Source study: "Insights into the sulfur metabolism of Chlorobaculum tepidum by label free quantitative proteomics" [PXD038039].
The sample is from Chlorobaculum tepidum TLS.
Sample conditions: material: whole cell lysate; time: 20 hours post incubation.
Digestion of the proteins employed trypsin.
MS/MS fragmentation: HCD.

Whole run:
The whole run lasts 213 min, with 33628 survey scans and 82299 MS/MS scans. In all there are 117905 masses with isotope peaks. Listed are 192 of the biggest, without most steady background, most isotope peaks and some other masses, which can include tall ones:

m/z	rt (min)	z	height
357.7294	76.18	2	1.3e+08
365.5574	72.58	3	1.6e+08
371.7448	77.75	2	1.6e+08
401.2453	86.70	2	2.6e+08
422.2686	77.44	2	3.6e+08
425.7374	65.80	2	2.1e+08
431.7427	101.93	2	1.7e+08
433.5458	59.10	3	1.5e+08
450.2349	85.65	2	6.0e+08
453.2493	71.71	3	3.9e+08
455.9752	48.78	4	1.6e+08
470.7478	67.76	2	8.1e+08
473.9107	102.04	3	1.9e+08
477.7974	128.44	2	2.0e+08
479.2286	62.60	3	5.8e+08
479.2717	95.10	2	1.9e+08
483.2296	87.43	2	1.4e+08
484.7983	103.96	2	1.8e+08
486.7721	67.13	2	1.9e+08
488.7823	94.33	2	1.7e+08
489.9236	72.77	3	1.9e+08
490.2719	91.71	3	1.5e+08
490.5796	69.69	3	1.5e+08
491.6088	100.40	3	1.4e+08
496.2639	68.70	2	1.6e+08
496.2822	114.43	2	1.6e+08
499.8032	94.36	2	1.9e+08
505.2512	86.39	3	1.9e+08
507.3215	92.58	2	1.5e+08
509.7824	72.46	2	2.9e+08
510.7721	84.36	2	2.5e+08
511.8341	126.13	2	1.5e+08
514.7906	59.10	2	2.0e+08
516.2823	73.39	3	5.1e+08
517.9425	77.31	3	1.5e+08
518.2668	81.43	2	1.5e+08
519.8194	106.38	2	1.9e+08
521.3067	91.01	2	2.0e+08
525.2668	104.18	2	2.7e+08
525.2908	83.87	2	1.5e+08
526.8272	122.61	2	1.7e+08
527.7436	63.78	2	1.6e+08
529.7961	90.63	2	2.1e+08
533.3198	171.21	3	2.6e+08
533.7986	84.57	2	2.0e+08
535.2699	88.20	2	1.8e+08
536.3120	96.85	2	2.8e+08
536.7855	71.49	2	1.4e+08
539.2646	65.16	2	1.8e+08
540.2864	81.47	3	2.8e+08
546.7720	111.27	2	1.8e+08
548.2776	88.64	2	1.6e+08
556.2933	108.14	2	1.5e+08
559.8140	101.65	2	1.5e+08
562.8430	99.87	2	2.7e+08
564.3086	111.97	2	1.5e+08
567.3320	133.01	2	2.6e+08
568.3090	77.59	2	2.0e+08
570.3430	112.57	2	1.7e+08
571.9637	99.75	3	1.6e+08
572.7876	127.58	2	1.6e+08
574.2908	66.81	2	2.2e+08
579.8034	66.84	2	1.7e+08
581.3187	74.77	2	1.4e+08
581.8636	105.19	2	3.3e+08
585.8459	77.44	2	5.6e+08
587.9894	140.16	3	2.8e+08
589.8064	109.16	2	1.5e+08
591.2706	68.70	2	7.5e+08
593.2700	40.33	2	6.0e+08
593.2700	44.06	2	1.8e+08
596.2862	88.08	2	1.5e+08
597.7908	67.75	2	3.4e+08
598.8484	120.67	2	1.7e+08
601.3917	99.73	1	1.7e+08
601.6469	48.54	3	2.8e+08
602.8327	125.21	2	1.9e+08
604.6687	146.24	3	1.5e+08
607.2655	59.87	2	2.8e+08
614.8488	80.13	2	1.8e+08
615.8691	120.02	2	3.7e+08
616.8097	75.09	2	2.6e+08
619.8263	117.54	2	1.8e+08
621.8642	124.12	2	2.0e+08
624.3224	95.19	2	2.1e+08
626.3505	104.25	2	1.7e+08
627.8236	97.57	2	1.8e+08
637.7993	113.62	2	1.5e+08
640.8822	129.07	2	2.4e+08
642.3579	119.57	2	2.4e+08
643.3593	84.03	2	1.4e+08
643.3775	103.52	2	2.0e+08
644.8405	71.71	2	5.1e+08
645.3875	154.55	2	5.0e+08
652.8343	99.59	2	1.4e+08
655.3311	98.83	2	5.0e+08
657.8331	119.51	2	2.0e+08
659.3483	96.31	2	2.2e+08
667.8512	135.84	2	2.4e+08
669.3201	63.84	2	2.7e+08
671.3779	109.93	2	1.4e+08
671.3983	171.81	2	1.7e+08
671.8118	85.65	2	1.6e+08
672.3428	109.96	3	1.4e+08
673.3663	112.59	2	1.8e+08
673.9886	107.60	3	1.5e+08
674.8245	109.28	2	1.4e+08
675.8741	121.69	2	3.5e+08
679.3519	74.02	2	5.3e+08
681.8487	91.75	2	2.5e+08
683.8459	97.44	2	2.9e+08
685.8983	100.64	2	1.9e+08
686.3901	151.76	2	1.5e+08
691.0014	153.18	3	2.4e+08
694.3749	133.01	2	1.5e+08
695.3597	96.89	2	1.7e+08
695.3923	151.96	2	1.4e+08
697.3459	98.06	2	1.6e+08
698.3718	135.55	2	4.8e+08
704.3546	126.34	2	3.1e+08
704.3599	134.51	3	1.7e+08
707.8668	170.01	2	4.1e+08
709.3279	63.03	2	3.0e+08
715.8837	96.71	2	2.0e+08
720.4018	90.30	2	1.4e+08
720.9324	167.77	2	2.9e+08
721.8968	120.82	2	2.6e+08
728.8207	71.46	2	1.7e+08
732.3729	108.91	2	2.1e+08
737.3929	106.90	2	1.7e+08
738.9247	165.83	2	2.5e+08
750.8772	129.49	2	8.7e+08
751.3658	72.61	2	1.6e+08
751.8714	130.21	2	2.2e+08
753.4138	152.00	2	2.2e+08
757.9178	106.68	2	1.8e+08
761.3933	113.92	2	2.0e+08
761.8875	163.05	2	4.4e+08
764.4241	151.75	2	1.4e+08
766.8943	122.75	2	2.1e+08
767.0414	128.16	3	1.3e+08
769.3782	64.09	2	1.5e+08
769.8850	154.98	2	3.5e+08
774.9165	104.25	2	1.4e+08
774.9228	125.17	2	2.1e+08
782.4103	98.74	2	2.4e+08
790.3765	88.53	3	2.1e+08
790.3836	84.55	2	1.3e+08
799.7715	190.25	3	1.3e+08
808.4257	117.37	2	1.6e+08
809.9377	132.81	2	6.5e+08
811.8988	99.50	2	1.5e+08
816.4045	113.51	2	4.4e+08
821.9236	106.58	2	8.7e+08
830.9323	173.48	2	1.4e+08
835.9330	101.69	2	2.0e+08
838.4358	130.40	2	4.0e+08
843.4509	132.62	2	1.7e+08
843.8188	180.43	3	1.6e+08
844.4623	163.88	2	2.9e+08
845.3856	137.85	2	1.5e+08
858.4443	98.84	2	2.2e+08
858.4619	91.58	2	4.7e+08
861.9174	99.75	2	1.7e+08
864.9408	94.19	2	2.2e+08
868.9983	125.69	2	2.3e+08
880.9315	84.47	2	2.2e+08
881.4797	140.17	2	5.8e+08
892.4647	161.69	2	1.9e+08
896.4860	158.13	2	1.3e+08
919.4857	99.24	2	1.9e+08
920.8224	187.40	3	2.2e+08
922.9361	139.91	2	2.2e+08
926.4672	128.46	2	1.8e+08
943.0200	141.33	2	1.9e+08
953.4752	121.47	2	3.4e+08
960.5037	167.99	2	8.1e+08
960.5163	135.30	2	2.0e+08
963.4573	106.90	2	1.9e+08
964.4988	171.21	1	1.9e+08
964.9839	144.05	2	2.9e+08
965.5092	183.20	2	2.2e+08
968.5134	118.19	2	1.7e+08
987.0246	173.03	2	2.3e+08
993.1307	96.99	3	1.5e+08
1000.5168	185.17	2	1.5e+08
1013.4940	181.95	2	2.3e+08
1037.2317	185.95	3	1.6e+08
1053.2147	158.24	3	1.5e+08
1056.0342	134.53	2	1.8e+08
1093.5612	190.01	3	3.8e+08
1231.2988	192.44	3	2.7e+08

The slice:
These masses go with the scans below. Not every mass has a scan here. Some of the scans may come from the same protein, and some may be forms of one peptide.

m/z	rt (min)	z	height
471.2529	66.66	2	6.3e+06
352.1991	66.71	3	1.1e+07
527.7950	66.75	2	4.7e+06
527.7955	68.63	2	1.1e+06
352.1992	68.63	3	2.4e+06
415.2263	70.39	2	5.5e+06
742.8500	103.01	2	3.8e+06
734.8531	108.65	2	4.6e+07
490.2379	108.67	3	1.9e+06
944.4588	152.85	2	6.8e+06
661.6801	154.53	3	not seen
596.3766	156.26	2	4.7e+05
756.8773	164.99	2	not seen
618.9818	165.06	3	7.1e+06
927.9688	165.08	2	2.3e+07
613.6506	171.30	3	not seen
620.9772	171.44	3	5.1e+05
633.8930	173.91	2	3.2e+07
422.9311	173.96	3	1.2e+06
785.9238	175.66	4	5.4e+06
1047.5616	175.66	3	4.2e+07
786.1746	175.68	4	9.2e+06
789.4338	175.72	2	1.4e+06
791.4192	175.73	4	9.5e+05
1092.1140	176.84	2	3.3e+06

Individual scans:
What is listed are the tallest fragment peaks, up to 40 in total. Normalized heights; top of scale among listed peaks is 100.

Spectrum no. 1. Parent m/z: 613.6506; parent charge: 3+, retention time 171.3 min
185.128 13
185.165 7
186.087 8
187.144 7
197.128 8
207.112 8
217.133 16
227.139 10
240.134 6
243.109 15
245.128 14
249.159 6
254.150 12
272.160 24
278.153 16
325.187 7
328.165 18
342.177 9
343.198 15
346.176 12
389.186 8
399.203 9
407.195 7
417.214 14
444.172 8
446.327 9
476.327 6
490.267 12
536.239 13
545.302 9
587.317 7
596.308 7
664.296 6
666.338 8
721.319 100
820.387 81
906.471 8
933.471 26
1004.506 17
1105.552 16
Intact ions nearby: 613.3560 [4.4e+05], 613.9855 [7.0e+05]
Candidate: SALAFPFTAIVGQEEMK
Conf.: confident, 99%
Next best: nothing close
Peak assignments:
721.319  y6
820.387  y7
933.471  y8
272.160  b3
328.165  internal PFT-H2O
1004.506  y9
217.133  internal FP-CO
1105.552  y10
278.153  y2
343.198  b4
417.214  internal PFTA
245.128  internal FP
185.128  internal AL
536.239  y4
254.150  b3-H2O
490.267  b5
346.176  internal PFT
389.186  y3-H2O
186.087  internal GQ
906.471  b9
444.172  internal GQEE
666.338  y12-H2O^2+
407.195  y3
587.317  b6
325.187  b4-H2O
664.296  y5

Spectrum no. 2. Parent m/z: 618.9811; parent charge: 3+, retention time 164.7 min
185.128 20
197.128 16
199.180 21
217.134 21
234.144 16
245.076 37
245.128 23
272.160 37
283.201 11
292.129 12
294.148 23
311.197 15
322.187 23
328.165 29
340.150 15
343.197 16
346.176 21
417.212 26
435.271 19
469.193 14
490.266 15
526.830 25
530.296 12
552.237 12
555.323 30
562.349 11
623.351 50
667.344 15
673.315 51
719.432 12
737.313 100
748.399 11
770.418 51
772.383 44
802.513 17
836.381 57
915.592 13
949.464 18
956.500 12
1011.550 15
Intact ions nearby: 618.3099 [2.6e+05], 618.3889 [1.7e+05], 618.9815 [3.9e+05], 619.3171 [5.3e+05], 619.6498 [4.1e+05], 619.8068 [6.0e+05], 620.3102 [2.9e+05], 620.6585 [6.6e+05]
Relative to scan 1, this peptide measures about 15.99 Da heavier. Recurring here: scan 1's b3, b4 and b5. Shifted by that mass: scan 1's y2 to 294.148, y4 to 552.237, y6 to 737.313, y7 to 836.381, y8 to 949.464.
Candidate: SALAFPFTAIVGQEEM(+15.99)K
Conf.: confident, 99%
Next best: nothing close
Peak assignments:
737.313  y6
836.381  y7
673.315  y6-CH4SO
772.383  y7-CH4SO
272.160  b3
328.165  internal PFT-H2O
417.212  internal PFTA
294.148  y2
346.176  internal PFT
949.464  y8
343.197  b4
490.266  b5
552.237  y4
956.500  y9-CH4SO
530.296  internal PFTAI

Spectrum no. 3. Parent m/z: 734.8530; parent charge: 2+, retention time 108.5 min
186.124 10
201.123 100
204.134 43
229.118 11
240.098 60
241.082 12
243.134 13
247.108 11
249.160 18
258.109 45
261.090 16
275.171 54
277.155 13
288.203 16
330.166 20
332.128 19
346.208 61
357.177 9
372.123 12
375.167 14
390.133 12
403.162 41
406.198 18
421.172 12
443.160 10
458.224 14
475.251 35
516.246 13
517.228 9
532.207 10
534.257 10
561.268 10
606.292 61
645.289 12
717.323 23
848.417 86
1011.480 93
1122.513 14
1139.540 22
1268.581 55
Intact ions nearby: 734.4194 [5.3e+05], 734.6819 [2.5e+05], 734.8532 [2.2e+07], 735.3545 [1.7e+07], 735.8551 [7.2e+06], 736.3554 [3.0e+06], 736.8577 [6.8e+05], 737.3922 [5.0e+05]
Candidate: TVEQYIEMEAAGK
Conf.: confident, 99%
Next best: nothing close
Peak assignments:
201.123  b2
1011.480  y9
848.417  y8
606.292  y6
346.208  y4
240.098  internal EQ-H2O
1268.581  y11
275.171  y3
258.109  internal EQ
204.134  y2
403.162  internal MEAA
475.251  y5
717.323  y7-H2O
1139.540  y10
330.166  b3
332.128  internal MEA
249.160  internal YI-CO
406.198  internal YIE
261.090  internal EM
458.224  b4
1122.513  y10-NH3
243.134  internal IE
277.155  internal YI
390.133  internal EME
421.172  internal EQY
372.123  internal EME-H2O
229.118  internal VE
534.257  internal EQYI
561.268  y10-H2O^2+
186.124  y2-H2O
357.177  internal VEQ

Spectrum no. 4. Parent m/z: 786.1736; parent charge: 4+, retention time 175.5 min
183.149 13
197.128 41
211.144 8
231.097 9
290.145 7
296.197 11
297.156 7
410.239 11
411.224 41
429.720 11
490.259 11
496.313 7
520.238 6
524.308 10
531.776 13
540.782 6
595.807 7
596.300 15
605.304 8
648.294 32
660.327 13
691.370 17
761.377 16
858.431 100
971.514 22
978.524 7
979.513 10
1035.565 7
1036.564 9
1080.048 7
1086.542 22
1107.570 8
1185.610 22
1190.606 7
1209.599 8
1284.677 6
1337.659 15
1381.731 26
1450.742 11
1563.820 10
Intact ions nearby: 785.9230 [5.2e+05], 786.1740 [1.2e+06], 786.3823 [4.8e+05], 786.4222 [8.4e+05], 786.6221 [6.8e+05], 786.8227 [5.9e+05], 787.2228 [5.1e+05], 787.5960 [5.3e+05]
Candidate: GAPAIKPEDVETELIPVPVVDLPLGATEDR with an M+1 precursor
Conf.: confident, 99%
Next best: nothing close
Peak assignments:
858.431  y8
411.224  internal PVVD
197.128  internal PV
648.294  y6
1381.731  y13
971.514  y9
1185.610  y11
1086.542  y10
691.370  y13^2+
761.377  y7
1337.659  b13
596.300  b12-NH3^2+
660.327  b13-H2O^2+
183.149  internal IP-CO
296.197  internal VPV
410.239  b5
429.720  y8^2+
1450.742  b14
1563.820  b15
524.308  internal PVVDL
231.097  internal ET
1107.570  b11
211.144  internal IP
978.524  b10
595.807  b12-H2O^2+
290.145  y2
297.156  b4
1190.606  b12-H2O
520.238  y4
1284.677  y12

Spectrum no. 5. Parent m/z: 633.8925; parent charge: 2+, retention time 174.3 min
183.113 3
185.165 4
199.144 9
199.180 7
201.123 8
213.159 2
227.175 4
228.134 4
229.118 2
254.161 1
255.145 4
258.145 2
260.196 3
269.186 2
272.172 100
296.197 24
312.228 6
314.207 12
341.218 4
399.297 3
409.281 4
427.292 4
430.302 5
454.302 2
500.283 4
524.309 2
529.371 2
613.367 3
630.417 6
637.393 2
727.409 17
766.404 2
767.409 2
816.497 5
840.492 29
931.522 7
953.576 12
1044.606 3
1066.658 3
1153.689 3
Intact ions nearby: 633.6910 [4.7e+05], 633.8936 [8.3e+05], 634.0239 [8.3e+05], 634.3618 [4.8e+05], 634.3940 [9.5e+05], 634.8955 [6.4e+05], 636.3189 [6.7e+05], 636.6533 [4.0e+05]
Candidate: LSLILNIIDPR
Conf.: confident, 99%
Next best: nothing close
Peak assignments:
272.172  y2
840.492  y7
296.197  b3-H2O
727.409  y6
314.207  b3
953.576  y8
201.123  b2
199.180  internal LI-CO
228.134  internal LN
227.175  internal LI
427.292  b4
409.281  b4-H2O
500.283  y4
255.145  y2-NH3
341.218  internal ILN
399.297  a4
183.113  b2-H2O
1066.658  y9
613.367  y5
1153.689  y10
229.118  internal ID
454.302  internal LILN
637.393  b6-NH3
254.161  y2-H2O

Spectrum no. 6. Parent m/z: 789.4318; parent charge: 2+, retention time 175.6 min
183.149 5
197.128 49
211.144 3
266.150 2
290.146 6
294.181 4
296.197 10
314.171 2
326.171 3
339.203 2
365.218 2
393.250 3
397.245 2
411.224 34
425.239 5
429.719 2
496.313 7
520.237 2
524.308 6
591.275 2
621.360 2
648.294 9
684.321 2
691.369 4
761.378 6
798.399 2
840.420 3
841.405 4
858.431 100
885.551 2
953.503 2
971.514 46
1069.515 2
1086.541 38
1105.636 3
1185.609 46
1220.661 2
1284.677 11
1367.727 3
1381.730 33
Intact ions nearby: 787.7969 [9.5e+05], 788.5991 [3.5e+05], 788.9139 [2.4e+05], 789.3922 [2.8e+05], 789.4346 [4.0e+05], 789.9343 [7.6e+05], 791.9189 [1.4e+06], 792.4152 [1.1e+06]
Candidate: PVPVVDLPLGATEDR
Conf.: confident, 99%
Next best: nothing close
Peak assignments:
858.431  y8
197.128  b2
971.514  y9
1185.609  y11
1086.541  y10
411.224  internal PVVD
1381.730  y13
1284.677  y12
296.197  internal VPV
648.294  y6
524.308  internal PVVDL
290.146  y2
761.378  y7
425.239  internal VDLP
183.149  internal LP-CO
841.405  y8-NH3
691.369  y13^2+
294.181  b3
211.144  internal LP
840.420  y8-H2O
393.250  b4
326.171  internal DLP
520.237  y4
429.719  y8^2+
314.171  internal VVD
591.275  y5
1069.515  y10-NH3
621.360  internal PVVDLP
953.503  y9-H2O
339.203  internal PLGA

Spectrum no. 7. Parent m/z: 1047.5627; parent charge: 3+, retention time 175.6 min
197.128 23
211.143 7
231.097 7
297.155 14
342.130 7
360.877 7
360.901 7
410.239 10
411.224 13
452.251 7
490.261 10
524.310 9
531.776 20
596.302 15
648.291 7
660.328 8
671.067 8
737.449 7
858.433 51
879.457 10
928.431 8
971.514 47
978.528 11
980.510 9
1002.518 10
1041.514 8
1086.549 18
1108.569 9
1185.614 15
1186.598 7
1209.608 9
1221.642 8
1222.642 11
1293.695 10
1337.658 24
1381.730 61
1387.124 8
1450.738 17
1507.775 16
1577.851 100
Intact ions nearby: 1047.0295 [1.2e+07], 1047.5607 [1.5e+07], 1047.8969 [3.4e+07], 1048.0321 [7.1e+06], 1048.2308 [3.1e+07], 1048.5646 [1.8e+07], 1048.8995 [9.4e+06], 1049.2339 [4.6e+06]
Against scan 6, the neutral mass is about 1562.82 Da heavier. Shared peaks include that scan's y6, y8, y9, y10, y11 and y13.
Candidate: GAPAIKPEDVETELIPVPVVDLPLGATEDR
Conf.: probable, 90%
Next best: nothing close
Peak assignments:
1577.851  y15
1381.730  y13
858.433  y8
971.514  y9
1337.658  b13
197.128  internal PV
1086.549  y10
1450.738  b14
1185.614  y11
596.302  b12-NH3^2+
297.155  b4
411.224  internal PVVD
978.528  b10
879.457  b9
410.239  b5
524.310  internal PVVDL
660.328  b13-H2O^2+
231.097  internal ET
211.143  internal IP
648.291  y6
342.130  internal PED

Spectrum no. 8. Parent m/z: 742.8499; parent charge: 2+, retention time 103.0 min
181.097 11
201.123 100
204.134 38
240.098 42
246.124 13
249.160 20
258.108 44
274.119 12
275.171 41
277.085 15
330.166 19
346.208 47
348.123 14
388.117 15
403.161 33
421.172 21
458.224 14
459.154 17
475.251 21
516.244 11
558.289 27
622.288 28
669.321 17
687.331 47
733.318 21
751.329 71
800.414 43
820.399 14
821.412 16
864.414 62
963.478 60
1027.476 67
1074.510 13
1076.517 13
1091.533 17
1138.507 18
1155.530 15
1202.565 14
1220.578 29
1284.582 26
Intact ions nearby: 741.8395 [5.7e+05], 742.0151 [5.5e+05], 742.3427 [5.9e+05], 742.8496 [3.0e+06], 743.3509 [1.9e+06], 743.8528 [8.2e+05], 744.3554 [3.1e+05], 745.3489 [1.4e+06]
Compared with scan 3, the neutral mass is about 15.99 Da heavier. Shared peaks include that scan's b2, b3, b4, y2, y3, y4 and y5. Moved by the same mass: scan 3's y6 to 622.288, y8 to 864.414, y9 to 1027.476, y10 to 1155.530, y11 to 1284.582.
Candidate: TVEQYIEM(+15.99)EAAGK
Conf.: confident, 99%
Next best: nothing close
Peak assignments:
201.123  b2
751.329  y7
1027.476  y9
864.414  y8
963.478  y9-CH4SO
687.331  y7-CH4SO
346.208  y4
258.108  internal EQ
800.414  y8-CH4SO
240.098  internal EQ-H2O
275.171  y3
204.134  y2
403.161  internal EQY-H2O
1220.578  y11-CH4SO
622.288  y6
558.289  y6-CH4SO
1284.582  y11
475.251  y5
421.172  internal EQY
733.318  y7-H2O
330.166  b3
1138.507  y10-NH3
1091.533  y10-CH4SO
277.085  internal EM(+15.99)
1155.530  y10
348.123  internal M(+15.99)EA
458.224  b4

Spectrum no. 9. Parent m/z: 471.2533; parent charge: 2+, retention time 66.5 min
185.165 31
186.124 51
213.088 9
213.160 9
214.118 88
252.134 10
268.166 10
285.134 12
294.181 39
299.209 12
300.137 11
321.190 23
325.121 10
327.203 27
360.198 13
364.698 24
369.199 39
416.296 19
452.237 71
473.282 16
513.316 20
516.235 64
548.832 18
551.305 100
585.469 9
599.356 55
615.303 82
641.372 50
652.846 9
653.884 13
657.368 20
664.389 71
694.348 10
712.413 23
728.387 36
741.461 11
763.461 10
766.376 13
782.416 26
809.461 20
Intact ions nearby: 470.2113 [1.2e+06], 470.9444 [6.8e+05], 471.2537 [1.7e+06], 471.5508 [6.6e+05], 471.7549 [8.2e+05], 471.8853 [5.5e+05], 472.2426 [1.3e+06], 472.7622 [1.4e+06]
Candidate: GGVLVM(+15.99)GHR
Conf.: confident, 99%
Next best: nothing close
Peak assignments:
551.305  y5-CH4SO
214.118  b3
615.303  y5
664.389  y6-CH4SO
452.237  y4-CH4SO
516.235  y4
186.124  a3
369.199  y3
728.387  y6
327.203  b4
364.698  y6^2+
360.198  internal LVM(+15.99)
299.209  a4
763.461  y7-CH4SO

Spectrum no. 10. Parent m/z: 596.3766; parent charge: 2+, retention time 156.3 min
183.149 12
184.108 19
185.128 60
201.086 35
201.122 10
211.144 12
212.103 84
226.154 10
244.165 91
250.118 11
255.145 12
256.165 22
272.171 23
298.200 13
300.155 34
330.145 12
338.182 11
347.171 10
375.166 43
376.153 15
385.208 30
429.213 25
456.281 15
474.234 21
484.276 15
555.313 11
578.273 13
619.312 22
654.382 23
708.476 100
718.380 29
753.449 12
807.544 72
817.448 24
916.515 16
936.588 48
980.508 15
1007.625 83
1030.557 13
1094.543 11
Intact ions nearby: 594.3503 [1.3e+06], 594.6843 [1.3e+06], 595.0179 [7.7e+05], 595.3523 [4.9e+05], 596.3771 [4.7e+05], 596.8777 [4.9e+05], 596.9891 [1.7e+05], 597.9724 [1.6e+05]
Candidate: ALAEVLPLIPR
Conf.: confident, 99%
Next best: nothing close
Peak assignments:
708.476  y6
1007.625  y9
807.544  y7
185.128  b2
936.588  y8
201.086  internal AE
300.155  internal AEV
385.208  b4
272.171  y2
256.165  b3
456.281  a5
484.276  b5
298.200  y5^2+
183.149  internal LP-CO
255.145  y2-NH3
211.144  internal LP

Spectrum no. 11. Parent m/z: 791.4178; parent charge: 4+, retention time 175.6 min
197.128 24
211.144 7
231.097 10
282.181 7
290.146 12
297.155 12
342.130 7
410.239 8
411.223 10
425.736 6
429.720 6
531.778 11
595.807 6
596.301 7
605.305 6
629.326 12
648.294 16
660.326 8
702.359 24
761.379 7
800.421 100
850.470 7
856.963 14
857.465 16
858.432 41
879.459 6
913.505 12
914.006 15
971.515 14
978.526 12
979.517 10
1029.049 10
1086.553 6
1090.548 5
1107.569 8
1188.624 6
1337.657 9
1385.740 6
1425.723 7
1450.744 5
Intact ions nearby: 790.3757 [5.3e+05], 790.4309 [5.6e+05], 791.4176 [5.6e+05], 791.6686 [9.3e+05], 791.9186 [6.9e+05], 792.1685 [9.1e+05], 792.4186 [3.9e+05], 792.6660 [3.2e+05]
Candidate: GAPAIKPEDVETELIPVPVVDLPLGATEDR, carrying a sodium ion in place of a proton (+21.982 Da) at an undetermined site
Conf.: possible, 40%
Next best: nothing close
Peak assignments:
800.421  y15^2+
858.432  y8
702.359  y13^2+
197.128  internal PV
857.465  y16^2+ 13C
648.294  y6
914.006  y17^2+ 13C
971.515  y9
856.963  y16^2+
297.155  b4
978.526  b10
290.146  y2
629.326  internal PVPVVD(+21.98)
913.505  y17^2+
231.097  internal ET
1337.657  b13
660.326  b13-H2O^2+
410.239  b5
1107.569  b11
342.130  internal PED
596.301  b12-NH3^2+
282.181  internal PAI
761.379  y7
211.144  internal IP
429.720  y8^2+
595.807  b12-H2O^2+
879.459  b9
1090.548  b11-NH3
1450.744  b14

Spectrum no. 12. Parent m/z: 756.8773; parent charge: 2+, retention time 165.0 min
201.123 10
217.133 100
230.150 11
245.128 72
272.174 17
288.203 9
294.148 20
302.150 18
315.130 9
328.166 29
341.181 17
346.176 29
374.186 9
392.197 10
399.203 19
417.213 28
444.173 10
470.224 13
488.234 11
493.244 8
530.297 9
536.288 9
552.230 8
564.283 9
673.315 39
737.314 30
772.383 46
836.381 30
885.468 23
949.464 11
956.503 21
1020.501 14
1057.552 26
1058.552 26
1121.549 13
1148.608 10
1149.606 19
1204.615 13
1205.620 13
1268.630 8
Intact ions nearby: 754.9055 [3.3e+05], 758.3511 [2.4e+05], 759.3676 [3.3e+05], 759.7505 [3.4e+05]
Relative to scan 2, this peptide measures about 342.18 Da lighter. Recurring here: scan 2's y2, y4, y6, y7 and y8.
Candidate: FPFTAIVGQEEM(+15.99)K
Conf.: confident, 99%
Next best: nothing close
Peak assignments:
217.133  a2
245.128  b2
772.383  y7-CH4SO
673.315  y6-CH4SO
836.381  y7
737.314  y6
346.176  internal PFT
328.166  internal PFT-H2O
417.213  internal PFTA
1058.552  y10-CH4SO 13C
1057.552  y10-CH4SO
885.468  y8-CH4SO
956.503  y9-CH4SO
294.148  y2
1020.501  y9
1205.620  y11-CH4SO 13C
1121.549  y10
1204.615  y11-CH4SO
949.464  y8
230.150  y2-CH4SO
488.234  y4-CH4SO
392.197  b3
444.173  internal GQEE
564.283  b5
315.130  internal GQE
374.186  b3-H2O
536.288  a5
530.297  internal PFTAI
493.244  b4
1268.630  y11
552.230  y4

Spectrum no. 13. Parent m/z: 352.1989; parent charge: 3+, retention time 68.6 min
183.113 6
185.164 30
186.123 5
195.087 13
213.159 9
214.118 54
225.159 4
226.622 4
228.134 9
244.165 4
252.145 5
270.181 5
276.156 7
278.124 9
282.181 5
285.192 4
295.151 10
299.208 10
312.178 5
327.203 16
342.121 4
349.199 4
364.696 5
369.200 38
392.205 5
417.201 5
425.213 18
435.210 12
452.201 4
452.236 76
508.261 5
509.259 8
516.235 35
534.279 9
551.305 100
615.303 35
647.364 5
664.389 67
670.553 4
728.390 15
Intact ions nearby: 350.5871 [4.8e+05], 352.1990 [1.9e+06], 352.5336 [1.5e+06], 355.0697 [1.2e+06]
Relative to scan 9, the neutral mass is about 113.08 Da heavier. Recurring here: that scan's y3, y4, y5, y6 and y6^2+. Moved by the same mass: scan 9's b3 to 327.203 (b4 here).
Candidate: IGGVLVM(+15.99)GHR
Conf.: confident, 99%
Next best: nothing close
Peak assignments:
551.305  y5-CH4SO
452.236  y4-CH4SO
664.389  y6-CH4SO
214.118  internal GGV
369.200  y3
516.235  y4
615.303  y5
327.203  b4
728.390  y6
299.208  a4
295.151  y2-NH3
228.134  b3
312.178  y2
270.181  internal GVL
364.696  y6^2+
342.121  internal M(+15.99)GH

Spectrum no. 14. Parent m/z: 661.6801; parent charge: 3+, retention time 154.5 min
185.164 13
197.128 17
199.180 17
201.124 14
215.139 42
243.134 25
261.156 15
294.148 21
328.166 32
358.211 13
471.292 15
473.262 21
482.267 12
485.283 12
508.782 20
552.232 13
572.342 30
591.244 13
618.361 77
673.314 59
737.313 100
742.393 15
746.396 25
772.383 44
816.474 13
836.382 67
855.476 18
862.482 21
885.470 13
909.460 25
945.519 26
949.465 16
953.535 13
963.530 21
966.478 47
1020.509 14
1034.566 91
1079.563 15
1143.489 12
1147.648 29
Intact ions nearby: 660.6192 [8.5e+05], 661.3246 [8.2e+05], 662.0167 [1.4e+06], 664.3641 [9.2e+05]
Against scan 2, this peptide measures about 128.10 Da heavier. The peaks in common include that scan's y2, y4, y6, y7 and y8. Moved by the same mass: scan 2's b4 to 471.292 (b5 here), b5 to 618.361 (b6 here).
Candidate: KSALAFPFTAIVGQEEM(+15.99)K
Conf.: confident, 99%
Next best: nothing close
Peak assignments:
737.313  y6
1034.566  b10
618.361  b6
836.382  y7
673.314  y6-CH4SO
772.383  y7-CH4SO
1147.648  b11
945.519  b9-H2O
963.530  b9
473.262  b9-H2O^2+
294.148  y2
862.482  b8
508.782  b10-H2O^2+
949.465  y8
471.292  b5
1020.509  y9
552.232  y4
885.470  y8-CH4SO
358.211  b7^2+
482.267  b9^2+

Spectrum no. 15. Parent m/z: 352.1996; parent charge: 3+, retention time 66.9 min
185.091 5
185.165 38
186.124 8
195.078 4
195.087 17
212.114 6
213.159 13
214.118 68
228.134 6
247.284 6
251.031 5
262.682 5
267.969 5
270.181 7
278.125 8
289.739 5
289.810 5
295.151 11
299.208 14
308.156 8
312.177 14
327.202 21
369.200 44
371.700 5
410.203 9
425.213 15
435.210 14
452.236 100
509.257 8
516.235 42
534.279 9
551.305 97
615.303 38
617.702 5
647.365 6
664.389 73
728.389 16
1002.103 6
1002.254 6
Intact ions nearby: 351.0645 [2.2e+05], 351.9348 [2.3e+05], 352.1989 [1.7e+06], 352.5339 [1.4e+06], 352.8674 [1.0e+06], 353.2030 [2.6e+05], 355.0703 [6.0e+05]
The same precursor as scan 13, but 2 min earlier. The peaks in common include that scan's b3, b4, y2, y3, y4, y5 and y6.
Candidate: IGGVLVM(+15.99)GHR
Conf.: confident, 99%
Next best: nothing close
Peak assignments:
452.236  y4-CH4SO
551.305  y5-CH4SO
664.389  y6-CH4SO
214.118  internal GGV
369.200  y3
516.235  y4
615.303  y5
327.202  b4
728.389  y6
312.177  y2
299.208  a4
295.151  y2-NH3
308.156  y5^2+
270.181  internal GVL
228.134  b3

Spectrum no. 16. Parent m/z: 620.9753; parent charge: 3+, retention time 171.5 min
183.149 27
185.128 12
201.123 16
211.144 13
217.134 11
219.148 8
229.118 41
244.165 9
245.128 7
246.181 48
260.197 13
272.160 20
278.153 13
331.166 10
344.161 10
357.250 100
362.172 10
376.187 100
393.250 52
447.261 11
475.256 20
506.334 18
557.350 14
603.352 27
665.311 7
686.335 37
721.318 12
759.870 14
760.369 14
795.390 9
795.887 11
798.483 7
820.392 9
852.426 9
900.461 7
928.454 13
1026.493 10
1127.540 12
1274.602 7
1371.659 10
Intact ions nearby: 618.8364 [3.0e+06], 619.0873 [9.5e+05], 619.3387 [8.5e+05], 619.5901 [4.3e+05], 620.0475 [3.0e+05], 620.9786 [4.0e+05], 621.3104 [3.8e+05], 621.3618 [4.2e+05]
Candidate: unidentified

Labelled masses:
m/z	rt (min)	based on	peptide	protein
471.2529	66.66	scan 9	GGVLVM(+15.99)GHR	bchI
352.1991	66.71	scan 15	IGGVLVM(+15.99)GHR	bchI
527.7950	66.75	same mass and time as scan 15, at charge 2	IGGVLVM(+15.99)GHR	bchI
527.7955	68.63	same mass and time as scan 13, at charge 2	IGGVLVM(+15.99)GHR	bchI
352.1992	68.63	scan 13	IGGVLVM(+15.99)GHR	bchI
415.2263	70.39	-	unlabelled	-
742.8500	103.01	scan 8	TVEQYIEM(+15.99)EAAGK	bchI
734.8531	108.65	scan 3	TVEQYIEMEAAGK	bchI
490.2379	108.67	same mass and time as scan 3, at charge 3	TVEQYIEMEAAGK	bchI
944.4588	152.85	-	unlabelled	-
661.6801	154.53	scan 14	KSALAFPFTAIVGQEEM(+15.99)K	bchI
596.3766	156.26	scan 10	ALAEVLPLIPR	bchI
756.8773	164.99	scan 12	FPFTAIVGQEEM(+15.99)K	bchI
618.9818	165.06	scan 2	SALAFPFTAIVGQEEM(+15.99)K	bchI
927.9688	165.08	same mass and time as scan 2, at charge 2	SALAFPFTAIVGQEEM(+15.99)K	bchI
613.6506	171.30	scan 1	SALAFPFTAIVGQEEMK	bchI
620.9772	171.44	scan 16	unlabelled	-
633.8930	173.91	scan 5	LSLILNIIDPR	bchI
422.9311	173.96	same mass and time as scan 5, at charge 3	LSLILNIIDPR	bchI
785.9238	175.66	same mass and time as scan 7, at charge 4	GAPAIKPEDVETELIPVPVVDLPLGATEDR	bchI
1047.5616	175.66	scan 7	GAPAIKPEDVETELIPVPVVDLPLGATEDR	bchI
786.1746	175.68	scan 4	GAPAIKPEDVETELIPVPVVDLPLGATEDR with an M+1 precursor	bchI
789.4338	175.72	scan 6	PVPVVDLPLGATEDR	bchI
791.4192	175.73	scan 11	GAPAIKPEDVETELIPVPVVDLPLGATEDR, carrying a sodium ion in place of a proton (+21.982 Da) at an undetermined site (only a guess)	bchI, if the peptide is right
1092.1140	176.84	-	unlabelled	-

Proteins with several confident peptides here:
- Scans 1, 2, 3, 4, 5, 6, 7, 8, 9, 10, 12, 13, 14 and 15: 10 peptides of Magnesium-chelatase 38 kDa subunit (bchI, Q93SW1). These scans cover residues 44-82, 92-102 and 111-153 of its 392 residues. Scan 11 may belong here too.